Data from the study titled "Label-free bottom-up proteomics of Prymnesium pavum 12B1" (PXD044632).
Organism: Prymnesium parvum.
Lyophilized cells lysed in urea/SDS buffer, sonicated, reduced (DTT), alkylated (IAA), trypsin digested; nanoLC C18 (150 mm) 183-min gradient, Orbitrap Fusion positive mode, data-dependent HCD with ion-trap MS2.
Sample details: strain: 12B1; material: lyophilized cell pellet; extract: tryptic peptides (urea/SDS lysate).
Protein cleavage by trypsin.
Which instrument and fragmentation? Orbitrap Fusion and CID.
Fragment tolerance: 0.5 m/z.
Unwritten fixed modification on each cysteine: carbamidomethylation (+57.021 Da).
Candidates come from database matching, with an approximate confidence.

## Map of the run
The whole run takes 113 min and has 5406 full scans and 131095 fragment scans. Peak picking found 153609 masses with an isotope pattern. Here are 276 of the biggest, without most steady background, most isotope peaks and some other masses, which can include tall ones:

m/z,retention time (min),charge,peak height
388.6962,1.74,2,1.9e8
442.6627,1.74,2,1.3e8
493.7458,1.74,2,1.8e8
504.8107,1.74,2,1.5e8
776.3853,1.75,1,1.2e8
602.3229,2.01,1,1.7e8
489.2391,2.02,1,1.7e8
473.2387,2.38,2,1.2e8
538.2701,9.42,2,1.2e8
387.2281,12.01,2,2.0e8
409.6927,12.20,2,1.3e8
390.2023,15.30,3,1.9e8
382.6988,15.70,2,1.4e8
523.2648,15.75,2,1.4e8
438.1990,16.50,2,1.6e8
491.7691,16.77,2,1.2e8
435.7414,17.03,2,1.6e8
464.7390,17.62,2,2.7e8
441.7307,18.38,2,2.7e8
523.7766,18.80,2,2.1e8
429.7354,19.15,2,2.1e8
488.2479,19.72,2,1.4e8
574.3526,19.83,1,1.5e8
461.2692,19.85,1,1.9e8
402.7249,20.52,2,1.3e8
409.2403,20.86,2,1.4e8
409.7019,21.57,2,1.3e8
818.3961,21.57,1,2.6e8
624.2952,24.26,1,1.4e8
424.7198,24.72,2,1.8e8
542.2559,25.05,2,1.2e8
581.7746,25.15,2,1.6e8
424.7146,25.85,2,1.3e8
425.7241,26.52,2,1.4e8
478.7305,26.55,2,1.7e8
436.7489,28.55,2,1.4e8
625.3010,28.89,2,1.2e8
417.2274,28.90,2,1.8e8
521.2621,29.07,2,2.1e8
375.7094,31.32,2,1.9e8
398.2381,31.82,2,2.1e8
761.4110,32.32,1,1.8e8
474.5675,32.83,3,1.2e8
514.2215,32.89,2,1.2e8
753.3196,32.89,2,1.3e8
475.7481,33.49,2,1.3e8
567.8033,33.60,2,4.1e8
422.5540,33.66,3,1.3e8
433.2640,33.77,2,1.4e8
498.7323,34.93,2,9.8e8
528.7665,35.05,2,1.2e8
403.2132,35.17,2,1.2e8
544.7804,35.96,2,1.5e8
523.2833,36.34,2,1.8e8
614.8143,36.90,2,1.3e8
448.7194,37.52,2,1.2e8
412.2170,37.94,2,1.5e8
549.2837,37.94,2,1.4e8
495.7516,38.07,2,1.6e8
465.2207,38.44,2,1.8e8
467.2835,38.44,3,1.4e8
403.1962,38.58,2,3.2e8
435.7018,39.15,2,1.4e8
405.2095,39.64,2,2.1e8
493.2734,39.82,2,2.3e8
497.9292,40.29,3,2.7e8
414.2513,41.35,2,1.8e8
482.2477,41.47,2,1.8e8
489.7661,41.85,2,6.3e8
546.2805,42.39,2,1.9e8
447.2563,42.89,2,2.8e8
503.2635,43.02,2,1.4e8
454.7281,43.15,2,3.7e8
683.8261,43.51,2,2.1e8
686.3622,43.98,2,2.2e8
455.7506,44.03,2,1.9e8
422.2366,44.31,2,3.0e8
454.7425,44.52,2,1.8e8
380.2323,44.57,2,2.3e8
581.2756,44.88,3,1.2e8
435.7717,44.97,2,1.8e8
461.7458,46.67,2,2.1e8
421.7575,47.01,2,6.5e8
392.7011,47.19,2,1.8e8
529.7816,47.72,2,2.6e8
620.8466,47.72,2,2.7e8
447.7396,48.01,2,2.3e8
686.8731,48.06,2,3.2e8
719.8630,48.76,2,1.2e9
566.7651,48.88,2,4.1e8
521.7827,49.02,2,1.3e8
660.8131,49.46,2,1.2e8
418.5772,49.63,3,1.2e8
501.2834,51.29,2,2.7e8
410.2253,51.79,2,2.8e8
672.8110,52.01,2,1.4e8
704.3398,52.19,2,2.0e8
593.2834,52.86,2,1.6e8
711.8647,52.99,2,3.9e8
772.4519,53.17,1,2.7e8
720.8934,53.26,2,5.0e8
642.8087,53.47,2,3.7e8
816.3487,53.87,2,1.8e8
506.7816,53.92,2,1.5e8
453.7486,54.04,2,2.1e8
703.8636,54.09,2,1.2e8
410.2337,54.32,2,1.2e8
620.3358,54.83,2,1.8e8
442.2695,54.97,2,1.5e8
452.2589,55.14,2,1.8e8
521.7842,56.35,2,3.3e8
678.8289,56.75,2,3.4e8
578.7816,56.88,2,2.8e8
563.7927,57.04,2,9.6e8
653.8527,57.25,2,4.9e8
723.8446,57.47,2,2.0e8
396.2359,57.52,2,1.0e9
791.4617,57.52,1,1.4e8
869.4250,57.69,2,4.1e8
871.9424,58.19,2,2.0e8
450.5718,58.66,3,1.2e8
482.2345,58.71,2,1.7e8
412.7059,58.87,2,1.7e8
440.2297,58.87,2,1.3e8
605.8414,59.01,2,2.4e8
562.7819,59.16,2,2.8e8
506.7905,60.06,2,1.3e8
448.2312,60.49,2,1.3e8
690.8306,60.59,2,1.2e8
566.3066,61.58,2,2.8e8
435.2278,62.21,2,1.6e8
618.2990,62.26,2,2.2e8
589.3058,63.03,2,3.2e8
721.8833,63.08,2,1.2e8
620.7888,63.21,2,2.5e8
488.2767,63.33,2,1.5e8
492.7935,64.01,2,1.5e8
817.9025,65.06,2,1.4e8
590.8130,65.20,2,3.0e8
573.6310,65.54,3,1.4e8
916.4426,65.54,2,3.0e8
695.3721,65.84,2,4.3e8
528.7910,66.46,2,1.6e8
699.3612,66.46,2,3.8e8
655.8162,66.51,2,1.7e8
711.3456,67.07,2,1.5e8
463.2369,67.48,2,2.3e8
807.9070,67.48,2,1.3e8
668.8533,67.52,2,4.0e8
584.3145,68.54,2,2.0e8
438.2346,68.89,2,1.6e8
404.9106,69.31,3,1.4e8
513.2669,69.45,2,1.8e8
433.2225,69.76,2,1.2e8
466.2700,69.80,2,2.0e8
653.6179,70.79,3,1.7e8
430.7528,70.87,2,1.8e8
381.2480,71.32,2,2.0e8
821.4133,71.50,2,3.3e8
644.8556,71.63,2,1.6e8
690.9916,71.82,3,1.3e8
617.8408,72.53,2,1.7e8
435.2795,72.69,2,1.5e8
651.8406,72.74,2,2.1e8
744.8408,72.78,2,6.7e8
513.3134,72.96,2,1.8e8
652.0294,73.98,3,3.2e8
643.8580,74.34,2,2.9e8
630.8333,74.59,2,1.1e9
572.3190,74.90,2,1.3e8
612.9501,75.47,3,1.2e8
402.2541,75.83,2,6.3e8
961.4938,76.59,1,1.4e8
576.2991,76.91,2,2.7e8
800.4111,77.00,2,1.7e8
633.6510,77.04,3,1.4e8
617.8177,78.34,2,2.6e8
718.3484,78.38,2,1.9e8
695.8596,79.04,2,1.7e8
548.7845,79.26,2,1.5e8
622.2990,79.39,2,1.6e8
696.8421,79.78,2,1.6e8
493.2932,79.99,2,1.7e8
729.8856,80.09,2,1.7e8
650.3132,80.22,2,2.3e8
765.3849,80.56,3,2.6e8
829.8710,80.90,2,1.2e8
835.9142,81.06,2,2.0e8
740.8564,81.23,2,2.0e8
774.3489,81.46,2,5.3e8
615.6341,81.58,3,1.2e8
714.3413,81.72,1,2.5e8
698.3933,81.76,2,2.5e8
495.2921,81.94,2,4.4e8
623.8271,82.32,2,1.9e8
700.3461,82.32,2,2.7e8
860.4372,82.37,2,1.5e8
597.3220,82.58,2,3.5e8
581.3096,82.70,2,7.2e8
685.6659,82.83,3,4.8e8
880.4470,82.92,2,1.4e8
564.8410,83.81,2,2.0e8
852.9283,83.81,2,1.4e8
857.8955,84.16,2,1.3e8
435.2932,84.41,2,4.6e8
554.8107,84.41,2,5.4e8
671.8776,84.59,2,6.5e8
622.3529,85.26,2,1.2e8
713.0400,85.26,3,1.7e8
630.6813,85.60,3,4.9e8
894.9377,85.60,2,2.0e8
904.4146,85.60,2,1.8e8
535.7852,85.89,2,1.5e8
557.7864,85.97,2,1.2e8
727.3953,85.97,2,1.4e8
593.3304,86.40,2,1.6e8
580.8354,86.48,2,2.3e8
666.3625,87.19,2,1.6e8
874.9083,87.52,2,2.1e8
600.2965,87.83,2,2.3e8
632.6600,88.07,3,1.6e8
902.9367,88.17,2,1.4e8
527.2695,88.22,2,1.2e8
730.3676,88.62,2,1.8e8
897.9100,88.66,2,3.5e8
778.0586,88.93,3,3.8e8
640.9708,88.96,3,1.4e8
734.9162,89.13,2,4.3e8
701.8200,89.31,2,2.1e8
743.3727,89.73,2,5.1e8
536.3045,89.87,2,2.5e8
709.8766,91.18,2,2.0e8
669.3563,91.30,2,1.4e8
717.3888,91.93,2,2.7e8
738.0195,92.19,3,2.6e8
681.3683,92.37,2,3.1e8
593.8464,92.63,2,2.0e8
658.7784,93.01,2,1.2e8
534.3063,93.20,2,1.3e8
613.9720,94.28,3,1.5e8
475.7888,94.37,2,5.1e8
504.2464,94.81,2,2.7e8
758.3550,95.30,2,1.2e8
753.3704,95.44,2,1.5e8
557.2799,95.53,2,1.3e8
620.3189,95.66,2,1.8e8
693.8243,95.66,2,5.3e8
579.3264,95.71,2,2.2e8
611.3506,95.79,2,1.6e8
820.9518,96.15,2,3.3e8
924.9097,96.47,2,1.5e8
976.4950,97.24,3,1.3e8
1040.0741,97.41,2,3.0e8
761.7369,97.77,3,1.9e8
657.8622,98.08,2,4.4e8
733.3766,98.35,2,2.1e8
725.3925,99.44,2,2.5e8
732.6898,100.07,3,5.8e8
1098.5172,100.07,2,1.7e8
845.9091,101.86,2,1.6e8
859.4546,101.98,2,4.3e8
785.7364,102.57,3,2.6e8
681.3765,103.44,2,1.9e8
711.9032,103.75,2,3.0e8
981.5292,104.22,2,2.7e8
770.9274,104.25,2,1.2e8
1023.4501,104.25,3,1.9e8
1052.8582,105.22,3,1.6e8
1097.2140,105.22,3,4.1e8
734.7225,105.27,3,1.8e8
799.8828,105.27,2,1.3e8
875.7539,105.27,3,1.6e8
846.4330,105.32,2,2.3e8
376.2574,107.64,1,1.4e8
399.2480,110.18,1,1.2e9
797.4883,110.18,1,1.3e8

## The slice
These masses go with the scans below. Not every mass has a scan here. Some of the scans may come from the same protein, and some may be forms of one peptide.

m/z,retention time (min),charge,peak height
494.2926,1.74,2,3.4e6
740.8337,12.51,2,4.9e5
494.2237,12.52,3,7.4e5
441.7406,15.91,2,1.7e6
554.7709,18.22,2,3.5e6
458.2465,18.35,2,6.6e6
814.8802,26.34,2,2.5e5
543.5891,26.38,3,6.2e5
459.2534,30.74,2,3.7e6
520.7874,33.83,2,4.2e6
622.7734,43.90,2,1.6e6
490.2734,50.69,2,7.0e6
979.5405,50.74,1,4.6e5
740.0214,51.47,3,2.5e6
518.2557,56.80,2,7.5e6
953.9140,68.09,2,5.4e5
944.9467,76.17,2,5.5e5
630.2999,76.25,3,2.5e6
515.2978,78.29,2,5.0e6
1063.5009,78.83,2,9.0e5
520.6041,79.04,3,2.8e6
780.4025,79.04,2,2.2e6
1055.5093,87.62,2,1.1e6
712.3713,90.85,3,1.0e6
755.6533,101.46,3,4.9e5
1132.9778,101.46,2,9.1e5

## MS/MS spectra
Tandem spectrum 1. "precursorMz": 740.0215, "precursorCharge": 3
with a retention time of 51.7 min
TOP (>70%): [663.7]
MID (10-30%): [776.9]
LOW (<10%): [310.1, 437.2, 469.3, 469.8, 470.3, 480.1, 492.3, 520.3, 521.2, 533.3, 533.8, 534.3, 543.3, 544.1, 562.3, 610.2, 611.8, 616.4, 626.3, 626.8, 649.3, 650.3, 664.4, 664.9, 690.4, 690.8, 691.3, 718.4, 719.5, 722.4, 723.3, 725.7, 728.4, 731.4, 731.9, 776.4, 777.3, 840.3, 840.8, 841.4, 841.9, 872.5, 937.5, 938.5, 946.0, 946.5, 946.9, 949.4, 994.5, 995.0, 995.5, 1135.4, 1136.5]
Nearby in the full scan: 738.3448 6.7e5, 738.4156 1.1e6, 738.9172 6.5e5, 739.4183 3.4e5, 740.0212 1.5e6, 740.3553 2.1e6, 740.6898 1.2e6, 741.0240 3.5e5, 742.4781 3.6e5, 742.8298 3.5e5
Annotation:
663.7	y19^3+
776.9	y15^2+
469.3	y9^2+
649.3	b6-H2O
520.3	b5-H2O
1136.5	b11-NH3
543.3	y5
840.8	y16^2+
533.3	y10^2+
937.5	y9
1135.4	b11-H2O
994.5	y19^2+
946.0	y18^2+
938.5	y9 iso1
650.3	b6-H2O iso1
Candidate sequences:
  ETPPLEGDQGEKPPEAPAEAR 99%
Protein: glutamine--tRNA ligase (AB1Y20_008785, A0AB34ITD5)

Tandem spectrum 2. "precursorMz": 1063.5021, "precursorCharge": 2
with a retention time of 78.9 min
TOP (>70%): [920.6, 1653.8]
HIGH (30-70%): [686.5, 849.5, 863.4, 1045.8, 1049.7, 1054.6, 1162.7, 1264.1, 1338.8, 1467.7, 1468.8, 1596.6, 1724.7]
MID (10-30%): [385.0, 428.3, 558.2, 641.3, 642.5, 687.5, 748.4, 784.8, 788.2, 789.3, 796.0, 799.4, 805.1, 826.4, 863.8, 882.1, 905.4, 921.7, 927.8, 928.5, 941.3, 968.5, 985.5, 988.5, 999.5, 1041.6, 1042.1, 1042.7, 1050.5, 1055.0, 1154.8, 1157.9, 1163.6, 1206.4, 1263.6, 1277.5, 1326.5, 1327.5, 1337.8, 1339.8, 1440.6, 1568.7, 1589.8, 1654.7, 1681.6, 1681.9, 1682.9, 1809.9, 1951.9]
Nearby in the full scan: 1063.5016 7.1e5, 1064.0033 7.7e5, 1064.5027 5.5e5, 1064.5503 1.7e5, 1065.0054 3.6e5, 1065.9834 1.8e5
Annotation:
920.6	y8
1653.8	y15
1049.7	y9
1467.7	y13
1468.8	y13 iso1
849.5	y7
1162.7	y10
1054.6	p-H2O^2+
686.5	y6
863.4	b9
1724.7	y16
1277.5	b13
1951.9	a19
1440.6	b14
1568.7	b15
1050.5	y9 iso1
1682.9	b16 iso1
1163.6	y10 iso1
641.3	b7-H2O
1681.9	b16
687.5	y6 iso1
1809.9	b17
1654.7	y15 iso1
428.3	y4-NH3
385.0	b4-NH3
921.7	y8 iso1
927.8	y17^2+
Candidate sequences:
  NSAEAGEGM[+15.9949]TLEAYQLQAVK 99%
Protein: ATPase family AAA domain-containing protein (AB1Y20_008899, A0AB34K0K4)

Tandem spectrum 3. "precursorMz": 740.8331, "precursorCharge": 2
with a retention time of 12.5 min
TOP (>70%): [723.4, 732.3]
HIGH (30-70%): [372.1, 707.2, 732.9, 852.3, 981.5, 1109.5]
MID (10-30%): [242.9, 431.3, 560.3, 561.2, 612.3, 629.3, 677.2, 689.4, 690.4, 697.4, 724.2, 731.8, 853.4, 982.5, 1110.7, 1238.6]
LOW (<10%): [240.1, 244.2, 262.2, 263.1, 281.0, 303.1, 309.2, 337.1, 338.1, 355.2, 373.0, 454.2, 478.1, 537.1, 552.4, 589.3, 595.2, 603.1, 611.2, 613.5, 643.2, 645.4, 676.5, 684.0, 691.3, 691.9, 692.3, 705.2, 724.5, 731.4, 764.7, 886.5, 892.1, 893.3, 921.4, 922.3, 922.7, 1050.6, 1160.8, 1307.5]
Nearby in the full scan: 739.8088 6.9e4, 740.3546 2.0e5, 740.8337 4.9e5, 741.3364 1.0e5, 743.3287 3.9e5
Annotation:
732.3	p-H2O^2+
981.5	y7
852.3	y6
1109.5	y8
372.1	b3
1238.6	y9
853.4	y6 iso1
560.3	y4
982.5	y7 iso1
612.3	b5-NH3
689.4	y5
431.3	y3
629.3	b5
1110.7	y8 iso1
921.4	b7
611.2	b5-H2O
303.1	y2
893.3	a7
613.5	b5-NH3 iso1
355.2	b3-NH3
684.0	y10^2+
373.0	b3 iso1
922.3	b7 iso1
Candidate sequences:
  NQEKEYEEQQR 99%
Protein: ATPase family AAA domain-containing protein (AB1Y20_008899, A0AB34K0K4)

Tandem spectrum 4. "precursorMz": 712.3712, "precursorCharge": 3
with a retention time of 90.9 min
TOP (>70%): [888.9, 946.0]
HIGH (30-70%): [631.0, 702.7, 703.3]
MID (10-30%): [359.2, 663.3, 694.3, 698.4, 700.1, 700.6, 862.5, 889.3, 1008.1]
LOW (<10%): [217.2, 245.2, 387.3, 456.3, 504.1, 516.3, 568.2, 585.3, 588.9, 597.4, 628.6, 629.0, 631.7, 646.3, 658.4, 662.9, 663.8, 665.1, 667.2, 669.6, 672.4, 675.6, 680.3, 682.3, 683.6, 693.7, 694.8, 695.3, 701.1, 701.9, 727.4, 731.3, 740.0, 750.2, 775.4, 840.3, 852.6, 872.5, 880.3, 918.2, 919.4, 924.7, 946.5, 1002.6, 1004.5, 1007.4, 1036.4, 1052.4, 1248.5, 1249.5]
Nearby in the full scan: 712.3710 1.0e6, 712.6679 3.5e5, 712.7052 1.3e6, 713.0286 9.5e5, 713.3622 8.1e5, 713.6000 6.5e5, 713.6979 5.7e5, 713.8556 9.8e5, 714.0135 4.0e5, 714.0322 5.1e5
Annotation:
888.9	b16^2+ or y16^2+
946.0	y17^2+
631.0	y17^3+
359.2	y3 or b3
698.4	y6
217.2	a2
568.2	y5-NH3
245.2	b2
662.9	b12^2+
840.3	b15^2+ or y15^2+
456.3	y4 or b4
924.7	b17^2+
585.3	y5
683.6	y12^2+
740.0	y13^2+
1002.6	y18^2+
Candidate sequences:
  MLNPNSLTVCHGLIEPALR 99%
Protein: glutamine--tRNA ligase (AB1Y20_008785, A0AB34ITD5)

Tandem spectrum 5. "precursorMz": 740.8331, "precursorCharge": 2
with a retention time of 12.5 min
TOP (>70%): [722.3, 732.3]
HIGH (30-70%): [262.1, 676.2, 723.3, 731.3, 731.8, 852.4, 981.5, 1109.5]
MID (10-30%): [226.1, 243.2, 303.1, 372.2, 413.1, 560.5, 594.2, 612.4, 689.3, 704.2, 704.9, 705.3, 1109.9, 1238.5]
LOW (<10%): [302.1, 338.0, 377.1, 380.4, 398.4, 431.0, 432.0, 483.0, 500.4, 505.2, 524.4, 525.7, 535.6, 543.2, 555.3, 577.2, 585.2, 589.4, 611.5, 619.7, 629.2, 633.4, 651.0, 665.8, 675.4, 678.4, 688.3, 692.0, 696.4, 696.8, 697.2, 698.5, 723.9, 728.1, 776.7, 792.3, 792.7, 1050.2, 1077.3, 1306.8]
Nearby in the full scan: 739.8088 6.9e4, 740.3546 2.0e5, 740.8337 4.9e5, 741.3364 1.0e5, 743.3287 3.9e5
The same precursor as scan 3 and at about the same time. Shared peaks include that scan's b5, y2, y4, y5, y6, y7, y8 and y9.
Annotation:
981.5	y7
1109.5	y8
731.8	p-H2O^2+
852.4	y6
1238.5	y9
372.2	b3
689.3	y5
560.5	y4
243.2	b2
612.4	b5-NH3
303.1	y2
226.1	b2-NH3
555.3	y8^2+
792.3	b6
619.7	y9^2+
1306.8	b10
543.2	y4-NH3
629.2	b5
525.7	b8^2+
500.4	b4
Candidate sequences:
  NQEKEYEEQQR 99%
Protein: ATPase family AAA domain-containing protein (AB1Y20_008899, A0AB34K0K4)

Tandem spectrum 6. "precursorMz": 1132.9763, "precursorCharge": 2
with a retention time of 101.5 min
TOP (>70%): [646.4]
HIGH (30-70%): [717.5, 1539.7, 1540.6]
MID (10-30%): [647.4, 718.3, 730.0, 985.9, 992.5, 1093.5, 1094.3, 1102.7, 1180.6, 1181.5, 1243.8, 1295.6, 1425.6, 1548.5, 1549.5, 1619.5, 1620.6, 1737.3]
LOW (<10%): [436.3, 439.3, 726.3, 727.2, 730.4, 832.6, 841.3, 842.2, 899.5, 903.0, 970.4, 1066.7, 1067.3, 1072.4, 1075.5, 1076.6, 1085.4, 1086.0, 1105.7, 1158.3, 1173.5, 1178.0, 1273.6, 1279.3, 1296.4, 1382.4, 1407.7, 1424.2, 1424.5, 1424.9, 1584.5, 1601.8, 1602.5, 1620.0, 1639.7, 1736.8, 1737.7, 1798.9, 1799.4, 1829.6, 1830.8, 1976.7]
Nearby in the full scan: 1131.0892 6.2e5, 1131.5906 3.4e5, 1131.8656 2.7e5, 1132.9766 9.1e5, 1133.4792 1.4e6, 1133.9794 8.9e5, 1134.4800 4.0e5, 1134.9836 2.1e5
Annotation:
646.4	y5
717.5	y6
1539.7	y13
1540.6	y13 iso1
1180.6	y10
1619.5	b14
1295.6	y11
992.5	y8
647.4	y5 iso1
1548.5	b13
1549.5	b13 iso1
1093.5	y9
1181.5	y10 iso1
718.3	y6 iso1
436.3	y3
841.3	b7
1424.5	y12
1798.9	y15
726.3	b6
1976.7	b17
1085.4	b9
1067.3	b9-H2O
1273.6	b11
439.3	a4
832.6	y7
970.4	b8
Candidate sequences:
  VGYFCVDEDSTCDAPLFNR 99%
Protein: glutamine--tRNA ligase (AB1Y20_008785, A0AB34ITD5)

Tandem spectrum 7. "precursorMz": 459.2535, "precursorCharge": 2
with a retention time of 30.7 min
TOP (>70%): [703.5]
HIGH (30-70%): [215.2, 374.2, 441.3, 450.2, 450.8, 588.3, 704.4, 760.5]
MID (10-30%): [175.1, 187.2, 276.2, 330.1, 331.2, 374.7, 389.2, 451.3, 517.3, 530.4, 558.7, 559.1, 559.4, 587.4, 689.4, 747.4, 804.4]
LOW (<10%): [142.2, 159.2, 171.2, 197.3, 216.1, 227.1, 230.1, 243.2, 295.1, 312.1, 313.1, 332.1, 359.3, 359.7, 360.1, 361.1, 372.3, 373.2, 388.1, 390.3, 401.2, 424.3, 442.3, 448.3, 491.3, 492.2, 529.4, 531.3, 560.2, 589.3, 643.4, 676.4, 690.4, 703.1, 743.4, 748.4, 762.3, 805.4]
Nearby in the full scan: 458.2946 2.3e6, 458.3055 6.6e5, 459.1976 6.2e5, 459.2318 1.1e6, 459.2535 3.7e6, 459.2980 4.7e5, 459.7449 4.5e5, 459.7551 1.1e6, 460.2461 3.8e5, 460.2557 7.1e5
Annotation:
703.5	y6
450.2	p-H2O^2+
215.2	b2
704.4	y6 iso1
588.3	y5
187.2	a2
517.3	y4
276.2	y2
389.2	y3
175.1	y1
330.1	b3
804.4	y7
401.2	b4
743.4	b7
372.3	y3-NH3
312.1	b3-H2O
589.3	y5 iso1
390.3	y3 iso1
197.3	b2-H2O
Candidate sequences:
  LTDAQLTR 99%
Protein: DUF2470 domain-containing protein (AB1Y20_018802, A0AB34JSR0)

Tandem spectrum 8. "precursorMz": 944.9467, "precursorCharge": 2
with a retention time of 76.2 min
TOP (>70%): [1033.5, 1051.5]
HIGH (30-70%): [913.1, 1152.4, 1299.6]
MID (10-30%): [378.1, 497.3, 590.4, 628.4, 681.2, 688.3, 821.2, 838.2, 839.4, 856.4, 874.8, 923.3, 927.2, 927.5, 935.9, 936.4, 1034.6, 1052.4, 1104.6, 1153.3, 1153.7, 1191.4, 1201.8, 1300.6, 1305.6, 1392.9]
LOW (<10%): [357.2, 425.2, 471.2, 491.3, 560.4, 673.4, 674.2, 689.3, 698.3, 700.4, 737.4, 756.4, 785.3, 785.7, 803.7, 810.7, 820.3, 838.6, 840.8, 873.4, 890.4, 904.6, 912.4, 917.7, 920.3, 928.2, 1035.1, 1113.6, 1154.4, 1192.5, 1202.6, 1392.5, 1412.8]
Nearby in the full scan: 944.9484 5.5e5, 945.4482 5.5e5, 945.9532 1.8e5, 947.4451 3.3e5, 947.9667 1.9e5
Annotation:
1051.5	y9
1152.4	y10
1299.6	y11
1052.4	y9 iso1
688.3	y6
1153.3	y10 iso1
935.9	p-H2O^2+
1300.6	y11 iso1
1201.8	b10
378.1	b3
590.4	b5
756.4	y13^2+
820.3	b7-H2O
1412.8	y12
1202.6	b10 iso1
838.6	b7
689.3	y6 iso1
737.4	b6
810.7	a7
Candidate sequences:
  VYDVLFTPEHPDEEAK 90%
Protein: glutamine--tRNA ligase (AB1Y20_008785, A0AB34ITD5)

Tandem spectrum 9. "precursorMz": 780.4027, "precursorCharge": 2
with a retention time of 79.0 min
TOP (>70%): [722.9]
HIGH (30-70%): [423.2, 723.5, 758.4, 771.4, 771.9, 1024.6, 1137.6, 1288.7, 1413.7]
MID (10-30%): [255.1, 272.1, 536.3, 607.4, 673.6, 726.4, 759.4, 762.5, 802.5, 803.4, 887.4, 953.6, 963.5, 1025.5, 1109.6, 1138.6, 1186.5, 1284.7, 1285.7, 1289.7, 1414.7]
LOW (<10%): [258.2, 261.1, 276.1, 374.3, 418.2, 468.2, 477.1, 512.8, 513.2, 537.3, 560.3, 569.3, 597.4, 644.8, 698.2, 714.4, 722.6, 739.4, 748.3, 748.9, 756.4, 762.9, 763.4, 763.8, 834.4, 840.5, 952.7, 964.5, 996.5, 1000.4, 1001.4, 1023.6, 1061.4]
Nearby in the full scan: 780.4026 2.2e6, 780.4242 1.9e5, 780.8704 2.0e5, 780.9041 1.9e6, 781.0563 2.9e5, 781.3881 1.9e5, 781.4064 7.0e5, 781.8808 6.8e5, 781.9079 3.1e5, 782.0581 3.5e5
Annotation:
722.9	y12^2+
1137.6	b10
1024.6	b9
771.4	p-H2O^2+
1413.7	b12
423.2	y3
1288.7	y11
1138.6	b10 iso1
1284.7	b11
536.3	y4
1025.5	b9 iso1
1414.7	b12 iso1
953.6	b8
1289.7	y11 iso1
607.4	y5
255.1	b2-NH3
272.1	b2
1285.7	b11 iso1
726.4	b6
963.5	y8
1109.6	a10
644.8	y11^2+
276.1	y2
597.4	b5
840.5	b7
964.5	y8 iso1
537.3	y4 iso1
258.2	y2-H2O
512.8	b9^2+
834.4	y7
996.5	a9
Candidate sequences:
  DRPVEENLALFEK 99%
Protein: glutamine--tRNA ligase (AB1Y20_008785, A0AB34ITD5)

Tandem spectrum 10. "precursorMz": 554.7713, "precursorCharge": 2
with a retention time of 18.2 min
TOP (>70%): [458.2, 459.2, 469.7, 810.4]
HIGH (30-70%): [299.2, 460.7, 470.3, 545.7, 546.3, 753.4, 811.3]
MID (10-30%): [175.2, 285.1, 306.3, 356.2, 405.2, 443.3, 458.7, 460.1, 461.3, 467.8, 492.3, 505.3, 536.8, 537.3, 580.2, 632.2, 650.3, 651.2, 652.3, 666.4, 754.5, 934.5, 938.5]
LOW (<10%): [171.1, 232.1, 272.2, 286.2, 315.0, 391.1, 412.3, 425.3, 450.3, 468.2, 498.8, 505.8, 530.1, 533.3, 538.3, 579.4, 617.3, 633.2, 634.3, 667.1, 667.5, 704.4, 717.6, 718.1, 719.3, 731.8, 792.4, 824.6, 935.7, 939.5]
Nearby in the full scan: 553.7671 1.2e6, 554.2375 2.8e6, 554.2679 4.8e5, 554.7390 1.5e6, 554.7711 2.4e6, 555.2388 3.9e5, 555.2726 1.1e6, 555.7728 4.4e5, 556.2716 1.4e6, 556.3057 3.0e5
Annotation:
810.4	y8
469.7	y9^2+
545.7	p-H2O^2+
299.2	b3
753.4	y7
811.3	y8 iso1
505.3	y10^2+
356.2	b4
666.4	y6
443.3	b5
938.5	y9
306.3	y2
175.2	y1
492.3	y4
754.5	y7 iso1
405.2	y3
934.5	b10
939.5	y9 iso1
579.4	y5
171.1	b2
617.3	b7
704.4	b8
425.3	b5-H2O
792.4	y8-H2O
Candidate sequences:
  VAQGSSSSVMR 99%
Protein: DUF2470 domain-containing protein (AB1Y20_018802, A0AB34JSR0)

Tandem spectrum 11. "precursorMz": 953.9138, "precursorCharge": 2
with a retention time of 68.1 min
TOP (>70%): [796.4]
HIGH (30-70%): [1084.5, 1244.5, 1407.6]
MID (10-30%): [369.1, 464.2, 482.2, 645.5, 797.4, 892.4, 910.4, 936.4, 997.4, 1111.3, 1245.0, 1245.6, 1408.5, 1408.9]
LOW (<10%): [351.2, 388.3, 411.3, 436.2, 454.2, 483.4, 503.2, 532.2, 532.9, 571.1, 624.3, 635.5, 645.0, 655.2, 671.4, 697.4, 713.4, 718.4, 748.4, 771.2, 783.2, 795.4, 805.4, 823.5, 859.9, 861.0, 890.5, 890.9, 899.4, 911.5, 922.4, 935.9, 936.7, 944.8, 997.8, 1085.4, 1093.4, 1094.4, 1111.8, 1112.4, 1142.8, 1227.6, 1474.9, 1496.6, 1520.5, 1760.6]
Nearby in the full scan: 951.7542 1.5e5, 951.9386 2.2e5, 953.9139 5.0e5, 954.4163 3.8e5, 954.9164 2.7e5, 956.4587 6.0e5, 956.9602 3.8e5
Annotation:
796.4	y6
1407.6	y11
1244.5	y10
1084.5	y9
797.4	y6 iso1
645.5	b6-H2O
1408.5	y11 iso1
997.4	y8 or b9
910.4	y7 or b8
892.4	y7-H2O or b8-H2O
482.2	b5-H2O
369.1	b4-H2O
1111.3	b10
805.4	b7-H2O
1093.4	b10-H2O
571.1	y4
944.8	p-H2O^2+
411.3	y3
823.5	b7
635.5	a6
1227.6	y10-NH3
1085.4	y9 iso1
1496.6	b13
Candidate sequences:
  EGISIYCSSNPQCTYK 99%
Protein: AB hydrolase-1 domain-containing protein (AB1Y20_021228, A0AB34JJ43)

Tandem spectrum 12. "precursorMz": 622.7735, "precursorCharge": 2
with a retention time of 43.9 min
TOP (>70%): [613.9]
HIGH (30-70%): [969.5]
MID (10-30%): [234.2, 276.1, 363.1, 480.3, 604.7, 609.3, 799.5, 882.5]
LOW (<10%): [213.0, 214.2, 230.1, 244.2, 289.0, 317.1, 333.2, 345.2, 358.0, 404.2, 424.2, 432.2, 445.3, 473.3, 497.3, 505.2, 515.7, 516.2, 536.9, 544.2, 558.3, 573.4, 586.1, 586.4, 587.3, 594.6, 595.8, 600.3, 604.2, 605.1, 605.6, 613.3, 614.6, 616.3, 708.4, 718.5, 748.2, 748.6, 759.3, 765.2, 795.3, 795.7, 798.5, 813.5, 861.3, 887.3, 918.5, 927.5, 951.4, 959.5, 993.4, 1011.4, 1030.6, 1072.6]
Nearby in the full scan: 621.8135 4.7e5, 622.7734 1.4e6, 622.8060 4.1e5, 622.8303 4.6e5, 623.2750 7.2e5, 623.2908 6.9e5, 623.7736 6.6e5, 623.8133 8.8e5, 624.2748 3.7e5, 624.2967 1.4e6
Annotation:
613.9	p-H2O^2+
969.5	y9
882.5	y8
480.3	y4
363.1	b3
609.3	y5
234.2	y2
276.1	b2
708.4	y6
795.3	y7
432.2	b4-H2O
333.2	y3
993.4	b9-H2O
1011.4	b9
951.4	y9-H2O
345.2	b3-H2O
Candidate sequences:
  CDSSSVEFVSK 99%
Protein: glutamine--tRNA ligase (AB1Y20_008785, A0AB34ITD5)

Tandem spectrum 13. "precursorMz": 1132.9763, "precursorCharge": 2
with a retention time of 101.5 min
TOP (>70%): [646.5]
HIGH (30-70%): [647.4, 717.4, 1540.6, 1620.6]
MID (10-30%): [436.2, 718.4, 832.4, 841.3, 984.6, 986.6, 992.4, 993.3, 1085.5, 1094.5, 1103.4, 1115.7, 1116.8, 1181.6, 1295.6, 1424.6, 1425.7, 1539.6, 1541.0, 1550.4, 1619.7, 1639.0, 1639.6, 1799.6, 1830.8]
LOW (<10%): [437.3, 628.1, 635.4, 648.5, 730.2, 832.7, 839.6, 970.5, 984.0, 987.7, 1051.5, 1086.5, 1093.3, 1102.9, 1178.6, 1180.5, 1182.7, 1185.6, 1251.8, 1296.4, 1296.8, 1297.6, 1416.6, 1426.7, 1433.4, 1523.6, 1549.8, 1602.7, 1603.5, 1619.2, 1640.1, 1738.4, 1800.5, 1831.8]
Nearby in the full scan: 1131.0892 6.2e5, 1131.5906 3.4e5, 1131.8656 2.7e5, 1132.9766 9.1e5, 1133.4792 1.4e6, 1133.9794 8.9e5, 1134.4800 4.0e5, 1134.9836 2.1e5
Same precursor as scan 6 and at about the same time. Shared peaks include that scan's y5, y6, y7, y8, y10, y11, y12 and y13.
Annotation:
646.5	y5
647.4	y5 iso1
717.4	y6
1619.7	b14
1539.6	y13
1424.6	y12
841.3	b7
992.4	y8
1295.6	y11
436.2	y3
993.3	y8 iso1
1085.5	b9
1425.7	y12 iso1
718.4	y6 iso1
832.4	y7
1180.5	y10
1086.5	b9 iso1
1433.4	b12
970.5	b8
1416.6	b12-NH3
Candidate sequences:
  VGYFCVDEDSTCDAPLFNR 99%
Protein: glutamine--tRNA ligase (AB1Y20_008785, A0AB34ITD5)

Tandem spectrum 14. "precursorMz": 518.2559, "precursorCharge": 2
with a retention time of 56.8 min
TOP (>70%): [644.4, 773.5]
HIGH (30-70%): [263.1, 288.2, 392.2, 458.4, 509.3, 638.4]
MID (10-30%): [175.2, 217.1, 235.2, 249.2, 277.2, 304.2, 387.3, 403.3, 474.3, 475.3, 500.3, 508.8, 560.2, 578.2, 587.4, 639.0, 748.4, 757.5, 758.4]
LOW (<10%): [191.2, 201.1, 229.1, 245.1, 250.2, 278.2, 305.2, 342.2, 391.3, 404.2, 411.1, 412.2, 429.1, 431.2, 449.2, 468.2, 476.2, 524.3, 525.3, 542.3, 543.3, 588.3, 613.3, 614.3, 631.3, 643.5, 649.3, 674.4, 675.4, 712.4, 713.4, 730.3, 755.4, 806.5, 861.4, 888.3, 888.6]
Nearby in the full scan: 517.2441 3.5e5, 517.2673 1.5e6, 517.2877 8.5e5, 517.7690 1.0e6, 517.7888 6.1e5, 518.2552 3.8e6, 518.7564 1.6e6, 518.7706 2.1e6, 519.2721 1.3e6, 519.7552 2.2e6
Annotation:
773.5	y7
644.4	y6
509.3	p-H2O^2+
263.1	b2
458.4	y4
288.2	y2
392.2	b3
387.3	y3
235.2	a2
578.2	b5
587.4	y5
748.4	b7
175.2	y1
560.2	b5-H2O
649.3	b6
861.4	b8
449.2	b4
245.1	b2-H2O
588.3	y5 iso1
730.3	b7-H2O
431.2	b4-H2O
631.3	b6-H2O
755.4	y7-H2O
Candidate sequences:
  FDEGEAVLR 99%
Protein: glutamine--tRNA ligase (AB1Y20_008785, A0AB34ITD5)

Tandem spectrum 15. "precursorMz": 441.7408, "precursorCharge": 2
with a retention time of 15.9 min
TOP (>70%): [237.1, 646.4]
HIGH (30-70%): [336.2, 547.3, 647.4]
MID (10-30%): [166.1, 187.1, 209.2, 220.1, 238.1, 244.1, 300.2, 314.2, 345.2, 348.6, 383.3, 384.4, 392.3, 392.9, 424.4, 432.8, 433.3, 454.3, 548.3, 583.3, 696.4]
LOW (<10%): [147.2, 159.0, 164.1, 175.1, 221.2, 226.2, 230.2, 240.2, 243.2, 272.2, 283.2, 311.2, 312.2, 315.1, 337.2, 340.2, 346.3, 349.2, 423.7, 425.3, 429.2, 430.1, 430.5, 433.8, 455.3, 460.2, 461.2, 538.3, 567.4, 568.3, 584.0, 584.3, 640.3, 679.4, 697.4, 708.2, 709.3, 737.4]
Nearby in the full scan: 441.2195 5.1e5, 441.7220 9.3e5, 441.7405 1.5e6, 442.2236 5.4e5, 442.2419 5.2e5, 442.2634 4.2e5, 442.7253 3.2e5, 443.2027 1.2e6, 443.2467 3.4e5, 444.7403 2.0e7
Annotation:
646.4	y6
237.1	b2
647.4	y6 iso1
547.3	y5
336.2	b3
392.3	y7^2+
432.8	p-H2O^2+
548.3	y5 iso1
345.2	y3
209.2	a2
175.1	y1
538.3	b5
460.2	y4
Candidate sequences:
  VHVSDAVR 99%
Protein: DUF2470 domain-containing protein (AB1Y20_018802, A0AB34JSR0)

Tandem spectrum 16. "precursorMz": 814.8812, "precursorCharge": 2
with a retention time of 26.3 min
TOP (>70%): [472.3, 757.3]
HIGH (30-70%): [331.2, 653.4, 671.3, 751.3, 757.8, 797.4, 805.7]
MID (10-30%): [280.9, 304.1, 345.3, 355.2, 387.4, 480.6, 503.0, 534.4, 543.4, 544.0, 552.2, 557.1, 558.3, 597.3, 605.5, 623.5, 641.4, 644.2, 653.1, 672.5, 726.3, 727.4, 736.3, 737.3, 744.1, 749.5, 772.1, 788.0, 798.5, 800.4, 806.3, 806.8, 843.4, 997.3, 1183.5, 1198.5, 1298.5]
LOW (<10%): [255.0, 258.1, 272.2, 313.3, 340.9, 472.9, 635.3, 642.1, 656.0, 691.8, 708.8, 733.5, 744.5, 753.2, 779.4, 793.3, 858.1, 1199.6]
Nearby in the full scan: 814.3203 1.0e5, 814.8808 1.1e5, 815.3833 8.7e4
Annotation:
757.3	y14^2+
671.3	y5
331.2	y2
805.7	p-H2O^2+
726.3	b8-H2O
843.4	b9
672.5	y5 iso1
543.4	y4 or y9^2+
744.1	b8
597.3	b7-H2O
727.4	b8-H2O iso1
544.0	b6
1183.5	b12
1298.5	b13
355.2	b4-NH3
Candidate sequences:
  DGAQATAEVDQPDRR 90%
Protein: Ubiquitin-like domain-containing protein (AB1Y20_015983, A0AB34K2H5)

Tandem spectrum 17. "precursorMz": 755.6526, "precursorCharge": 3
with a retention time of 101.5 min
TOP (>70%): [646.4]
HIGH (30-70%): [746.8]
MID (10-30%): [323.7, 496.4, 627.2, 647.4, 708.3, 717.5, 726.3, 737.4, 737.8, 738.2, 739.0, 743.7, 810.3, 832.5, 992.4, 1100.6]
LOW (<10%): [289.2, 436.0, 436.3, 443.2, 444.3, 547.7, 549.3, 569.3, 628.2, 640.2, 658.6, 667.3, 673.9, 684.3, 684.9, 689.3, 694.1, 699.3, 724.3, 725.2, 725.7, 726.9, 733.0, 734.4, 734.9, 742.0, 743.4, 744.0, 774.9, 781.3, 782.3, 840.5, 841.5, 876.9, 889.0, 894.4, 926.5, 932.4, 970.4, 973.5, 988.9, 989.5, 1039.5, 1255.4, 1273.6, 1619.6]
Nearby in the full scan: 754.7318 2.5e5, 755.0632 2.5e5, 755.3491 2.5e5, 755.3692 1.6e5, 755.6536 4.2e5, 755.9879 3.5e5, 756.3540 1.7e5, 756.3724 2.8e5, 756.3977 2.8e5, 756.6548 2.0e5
The same neutral mass as scan 6, in a different charge state and at about the same time. Recurring here: scan 6's b7, b8, b11, b14, y3, y5, y7 and y8.
Annotation:
646.4	y5
726.3	b6
708.3	b6-H2O or b12-H2O^2+
323.7	y5^2+
717.5	y6 or b12^2+
992.4	y8
832.5	y7
810.3	b14^2+
647.4	y5 iso1
627.2	b5
699.3	y6-H2O
988.9	b17^2+
841.5	b7
289.2	y2
1619.6	b14
549.3	y4
970.4	b8
774.9	b13^2+
436.3	y3
1255.4	b11-H2O
973.5	y16^2+
1273.6	b11
Candidate sequences:
  VGYFCVDEDSTCDAPLFNR 99%
Protein: glutamine--tRNA ligase (AB1Y20_008785, A0AB34ITD5)

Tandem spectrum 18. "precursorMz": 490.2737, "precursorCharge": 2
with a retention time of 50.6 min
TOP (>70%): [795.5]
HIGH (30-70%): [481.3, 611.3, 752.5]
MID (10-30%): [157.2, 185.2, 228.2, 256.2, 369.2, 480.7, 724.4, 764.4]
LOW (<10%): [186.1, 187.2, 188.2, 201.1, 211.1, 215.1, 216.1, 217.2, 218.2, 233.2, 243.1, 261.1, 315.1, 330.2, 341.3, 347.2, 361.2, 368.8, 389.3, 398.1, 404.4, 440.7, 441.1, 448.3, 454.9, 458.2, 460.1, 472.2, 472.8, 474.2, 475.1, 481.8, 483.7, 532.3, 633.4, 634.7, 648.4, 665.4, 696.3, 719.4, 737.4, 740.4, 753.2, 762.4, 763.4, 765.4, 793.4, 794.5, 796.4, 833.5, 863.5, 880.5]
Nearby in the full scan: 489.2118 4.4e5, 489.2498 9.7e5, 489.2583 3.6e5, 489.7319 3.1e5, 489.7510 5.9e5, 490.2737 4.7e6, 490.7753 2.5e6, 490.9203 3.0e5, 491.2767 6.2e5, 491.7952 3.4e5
Annotation:
795.5	y7
481.3	p-H2O^2+
611.3	y5
185.2	b2
724.4	y6
228.2	a3
157.2	a2
369.2	b4
256.2	b3
448.3	y4
341.3	a4
532.3	b5
347.2	y3
833.5	b8
633.4	b6
762.4	b7
218.2	y2
796.4	y7 iso1
Candidate sequences:
  AIALYTEAK 99%
Protein: glutamine--tRNA ligase (AB1Y20_008785, A0AB34ITD5)

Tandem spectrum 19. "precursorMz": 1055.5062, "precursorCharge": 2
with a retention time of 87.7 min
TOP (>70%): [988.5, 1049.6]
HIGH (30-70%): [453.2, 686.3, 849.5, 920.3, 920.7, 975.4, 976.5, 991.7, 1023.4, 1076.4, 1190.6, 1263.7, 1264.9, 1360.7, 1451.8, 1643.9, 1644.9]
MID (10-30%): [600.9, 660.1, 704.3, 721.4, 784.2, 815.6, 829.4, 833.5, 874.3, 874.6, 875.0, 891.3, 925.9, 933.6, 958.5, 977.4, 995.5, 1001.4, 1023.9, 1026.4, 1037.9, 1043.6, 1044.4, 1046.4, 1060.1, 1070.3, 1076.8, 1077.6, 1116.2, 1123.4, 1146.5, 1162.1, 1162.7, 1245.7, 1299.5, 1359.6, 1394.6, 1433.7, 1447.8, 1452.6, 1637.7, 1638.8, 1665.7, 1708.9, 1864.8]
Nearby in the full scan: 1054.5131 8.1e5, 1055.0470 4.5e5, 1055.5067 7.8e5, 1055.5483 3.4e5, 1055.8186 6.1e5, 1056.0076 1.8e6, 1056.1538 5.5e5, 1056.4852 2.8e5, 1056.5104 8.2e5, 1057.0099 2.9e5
Against scan 2, the neutral mass is about 15.99 Da lighter. Shared peaks include scan 2's y6, y7, y8, y9 and y10. Moved by the same mass: scan 2's b16 to 1665.7, y13 to 1451.8, y15 to 1637.7, y16 to 1708.9.
Annotation:
1049.6	y9
1263.7	y11
849.5	y7
920.7	y8
1451.8	y13
686.3	y6
1190.6	b12
1245.7	y11-H2O
1638.8	y15 iso1
1162.7	y10
1044.4	b11-NH3
829.4	b9-H2O
1394.6	y12
1046.4	p-H2O^2+
1043.6	b11-H2O
1637.7	y15
1665.7	b16
1708.9	y16
1433.7	y13-H2O
1864.8	b18
Candidate sequences:
  NSAEAGEGMTLEAYQLQAVK 99%
Protein: ATPase family AAA domain-containing protein (AB1Y20_008899, A0AB34K0K4)

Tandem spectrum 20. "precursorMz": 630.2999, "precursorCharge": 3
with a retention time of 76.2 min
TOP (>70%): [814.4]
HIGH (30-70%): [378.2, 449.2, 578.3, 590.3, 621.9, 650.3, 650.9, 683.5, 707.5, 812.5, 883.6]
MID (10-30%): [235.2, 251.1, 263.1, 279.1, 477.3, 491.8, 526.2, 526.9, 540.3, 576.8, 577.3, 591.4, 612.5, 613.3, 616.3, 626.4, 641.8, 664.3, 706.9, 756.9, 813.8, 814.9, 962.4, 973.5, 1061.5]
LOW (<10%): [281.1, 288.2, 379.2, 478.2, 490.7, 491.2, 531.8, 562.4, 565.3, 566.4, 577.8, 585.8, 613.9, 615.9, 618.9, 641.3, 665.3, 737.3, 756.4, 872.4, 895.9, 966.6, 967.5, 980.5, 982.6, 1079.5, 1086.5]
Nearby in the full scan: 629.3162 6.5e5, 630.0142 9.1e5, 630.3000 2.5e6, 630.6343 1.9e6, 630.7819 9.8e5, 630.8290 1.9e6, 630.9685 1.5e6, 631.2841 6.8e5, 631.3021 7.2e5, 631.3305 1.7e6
The same neutral mass as scan 8, in a different charge state and at about the same time. Shared peaks include that scan's b3, b5, b6 and y13^2+.
Annotation:
814.4	y14^2+
378.2	b3
650.3	y11^2+ or b11^2+
590.3	b5
706.9	y12^2+
526.2	y9^2+
477.3	b4
235.2	a2
263.1	b2
576.8	y10^2+
737.3	b6
562.4	a5
756.4	y13^2+
379.2	b3 iso1
Candidate sequences:
  VYDVLFTPEHPDEEAK 99%
Protein: glutamine--tRNA ligase (AB1Y20_008785, A0AB34ITD5)

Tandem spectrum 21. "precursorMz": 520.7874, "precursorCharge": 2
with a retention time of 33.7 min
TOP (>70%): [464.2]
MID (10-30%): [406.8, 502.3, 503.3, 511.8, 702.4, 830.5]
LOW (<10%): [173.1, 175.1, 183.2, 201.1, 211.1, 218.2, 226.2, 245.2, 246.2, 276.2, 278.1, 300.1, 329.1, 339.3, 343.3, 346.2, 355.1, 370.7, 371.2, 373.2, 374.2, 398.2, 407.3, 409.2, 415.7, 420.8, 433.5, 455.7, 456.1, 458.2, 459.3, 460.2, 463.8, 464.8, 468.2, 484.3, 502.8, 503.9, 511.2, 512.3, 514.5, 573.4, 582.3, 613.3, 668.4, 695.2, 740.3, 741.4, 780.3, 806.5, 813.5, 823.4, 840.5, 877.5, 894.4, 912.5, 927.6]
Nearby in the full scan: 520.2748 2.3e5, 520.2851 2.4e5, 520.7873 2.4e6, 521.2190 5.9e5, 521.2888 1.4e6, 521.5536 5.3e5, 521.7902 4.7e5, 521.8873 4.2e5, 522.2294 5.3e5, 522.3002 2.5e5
Annotation:
464.2	y8^2+
830.5	y7
702.4	y6
406.8	y7-H2O^2+
511.8	p-H2O^2+
415.7	y7^2+
573.4	y5
927.6	y8
346.2	y3
894.4	b8
468.2	b4
211.1	b2
218.2	y2
813.5	y7-NH3
823.4	b7
183.2	a2
877.5	b8-NH3
806.5	b7-NH3
582.3	b5
Candidate sequences:
  LPQENLQAK 99%
Protein: glutamine--tRNA ligase (AB1Y20_008785, A0AB34ITD5)

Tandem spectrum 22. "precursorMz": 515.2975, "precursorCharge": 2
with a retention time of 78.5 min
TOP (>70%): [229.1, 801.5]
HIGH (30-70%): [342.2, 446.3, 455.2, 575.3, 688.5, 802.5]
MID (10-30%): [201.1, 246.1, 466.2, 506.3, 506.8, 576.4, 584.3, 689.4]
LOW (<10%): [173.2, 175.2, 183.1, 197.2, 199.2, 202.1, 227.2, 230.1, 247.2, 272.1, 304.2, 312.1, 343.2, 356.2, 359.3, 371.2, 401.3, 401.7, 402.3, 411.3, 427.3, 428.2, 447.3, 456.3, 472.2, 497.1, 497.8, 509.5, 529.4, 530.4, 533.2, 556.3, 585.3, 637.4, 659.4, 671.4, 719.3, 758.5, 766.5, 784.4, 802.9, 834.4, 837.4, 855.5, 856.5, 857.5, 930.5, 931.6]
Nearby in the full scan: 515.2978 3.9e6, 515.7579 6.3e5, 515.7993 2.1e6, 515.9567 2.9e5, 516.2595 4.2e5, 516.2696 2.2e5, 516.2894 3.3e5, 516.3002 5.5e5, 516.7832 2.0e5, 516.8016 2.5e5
Annotation:
801.5	y7
229.1	b2
575.3	y5
688.5	y6
802.5	y7 iso1
342.2	b3
446.3	y4
455.2	b4
466.2	y8^2+
201.1	a2
576.4	y5 iso1
689.4	y6 iso1
584.3	b5
506.3	p-H2O^2+
246.1	y2
427.3	a4
359.3	y3
401.3	y7^2+
175.2	y1
456.3	b4 iso1
447.3	y4 iso1
585.3	b5 iso1
855.5	b8
766.5	b7-H2O
930.5	y8
856.5	b8 iso1
837.4	b8-H2O
Candidate sequences:
  VELLESIAR 99%
Protein: glutamine--tRNA ligase (AB1Y20_008785, A0AB34ITD5)

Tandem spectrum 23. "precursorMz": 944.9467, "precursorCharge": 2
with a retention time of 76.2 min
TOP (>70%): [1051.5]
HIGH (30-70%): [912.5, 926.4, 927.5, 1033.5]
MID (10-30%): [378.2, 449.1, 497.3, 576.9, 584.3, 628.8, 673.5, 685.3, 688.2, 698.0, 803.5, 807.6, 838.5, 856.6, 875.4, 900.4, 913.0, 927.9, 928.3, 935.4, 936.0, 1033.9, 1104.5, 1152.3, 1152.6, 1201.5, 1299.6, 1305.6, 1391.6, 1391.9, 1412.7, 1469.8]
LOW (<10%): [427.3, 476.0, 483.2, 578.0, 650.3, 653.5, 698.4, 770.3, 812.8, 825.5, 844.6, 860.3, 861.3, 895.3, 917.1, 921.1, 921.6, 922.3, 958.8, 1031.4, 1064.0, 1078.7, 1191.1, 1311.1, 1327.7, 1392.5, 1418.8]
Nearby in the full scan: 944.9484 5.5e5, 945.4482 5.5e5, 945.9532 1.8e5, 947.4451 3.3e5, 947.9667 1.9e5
The same precursor as scan 8 and at about the same time. Shared peaks include that scan's b3, b7, b10, y6, y9, y10, y11 and y12.
Annotation:
1051.5	y9
935.4	b8
1201.5	b10
1299.6	y11
688.2	y6
1152.6	y10
1412.7	y12
378.2	b3
838.5	b7
936.0	p-H2O^2+
449.1	a4
576.9	y10^2+
476.0	y4
895.3	y15^2+
825.5	y7
650.3	y11^2+
Candidate sequences:
  VYDVLFTPEHPDEEAK 99%
Protein: glutamine--tRNA ligase (AB1Y20_008785, A0AB34ITD5)

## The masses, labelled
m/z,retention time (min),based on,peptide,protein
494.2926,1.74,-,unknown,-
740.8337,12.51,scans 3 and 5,NQEKEYEEQQR,ATPase family AAA domain-containing protein (A0AB34K0K4)
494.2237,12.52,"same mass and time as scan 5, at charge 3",NQEKEYEEQQR,ATPase family AAA domain-containing protein (A0AB34K0K4)
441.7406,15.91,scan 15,VHVSDAVR,DUF2470 domain-containing protein (A0AB34JSR0)
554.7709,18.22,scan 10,VAQGSSSSVMR,DUF2470 domain-containing protein (A0AB34JSR0)
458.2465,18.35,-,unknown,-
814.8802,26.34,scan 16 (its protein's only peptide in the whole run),DGAQATAEVDQPDRR,Ubiquitin-like domain-containing protein (A0AB34K2H5) (rests on one peptide)
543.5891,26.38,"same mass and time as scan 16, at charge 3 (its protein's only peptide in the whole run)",DGAQATAEVDQPDRR,Ubiquitin-like domain-containing protein (A0AB34K2H5) (rests on one peptide)
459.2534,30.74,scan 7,LTDAQLTR,DUF2470 domain-containing protein (A0AB34JSR0)
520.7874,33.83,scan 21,LPQENLQAK,glutamine--tRNA ligase (A0AB34ITD5)
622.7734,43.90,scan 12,CDSSSVEFVSK,glutamine--tRNA ligase (A0AB34ITD5)
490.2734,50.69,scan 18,AIALYTEAK,glutamine--tRNA ligase (A0AB34ITD5)
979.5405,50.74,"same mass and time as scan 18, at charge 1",AIALYTEAK,glutamine--tRNA ligase (A0AB34ITD5)
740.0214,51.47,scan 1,ETPPLEGDQGEKPPEAPAEAR,glutamine--tRNA ligase (A0AB34ITD5)
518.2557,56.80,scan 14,FDEGEAVLR,glutamine--tRNA ligase (A0AB34ITD5)
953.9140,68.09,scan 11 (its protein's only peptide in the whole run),EGISIYCSSNPQCTYK,AB hydrolase-1 domain-containing protein (A0AB34JJ43) (rests on one peptide)
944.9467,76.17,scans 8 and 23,VYDVLFTPEHPDEEAK,glutamine--tRNA ligase (A0AB34ITD5)
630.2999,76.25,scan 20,VYDVLFTPEHPDEEAK,glutamine--tRNA ligase (A0AB34ITD5)
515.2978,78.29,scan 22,VELLESIAR,glutamine--tRNA ligase (A0AB34ITD5)
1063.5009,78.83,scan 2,NSAEAGEGM[+15.9949]TLEAYQLQAVK,ATPase family AAA domain-containing protein (A0AB34K0K4)
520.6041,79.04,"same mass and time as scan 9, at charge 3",DRPVEENLALFEK,glutamine--tRNA ligase (A0AB34ITD5)
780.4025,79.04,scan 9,DRPVEENLALFEK,glutamine--tRNA ligase (A0AB34ITD5)
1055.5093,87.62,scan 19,NSAEAGEGMTLEAYQLQAVK,ATPase family AAA domain-containing protein (A0AB34K0K4)
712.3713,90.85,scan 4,MLNPNSLTVCHGLIEPALR,glutamine--tRNA ligase (A0AB34ITD5)
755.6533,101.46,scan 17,VGYFCVDEDSTCDAPLFNR,glutamine--tRNA ligase (A0AB34ITD5)
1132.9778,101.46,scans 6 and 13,VGYFCVDEDSTCDAPLFNR,glutamine--tRNA ligase (A0AB34ITD5)

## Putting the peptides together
- Scans 1, 4, 6, 8, 9, 12, 13, 14, 17, 18, 20, 21, 22 and 23: 10 peptides of glutamine--tRNA ligase (AB1Y20_008785, A0AB34ITD5). These scans cover residues 44-52, 55-65, 71-91, 99-107, 270-282, 288-296, 449-457, 590-605, 634-652 and 671-689 of its 702 residues.
- Scans 2, 3, 5 and 19: 2 peptides of ATPase family AAA domain-containing protein (AB1Y20_008899, A0AB34K0K4). These scans cover residues 87-106 and 110-120 of its 133 residues.
- Scans 7, 10 and 15: 3 peptides of DUF2470 domain-containing protein (AB1Y20_018802, A0AB34JSR0). These scans cover residues 64-71, 192-199 and 269-279 of its 311 residues.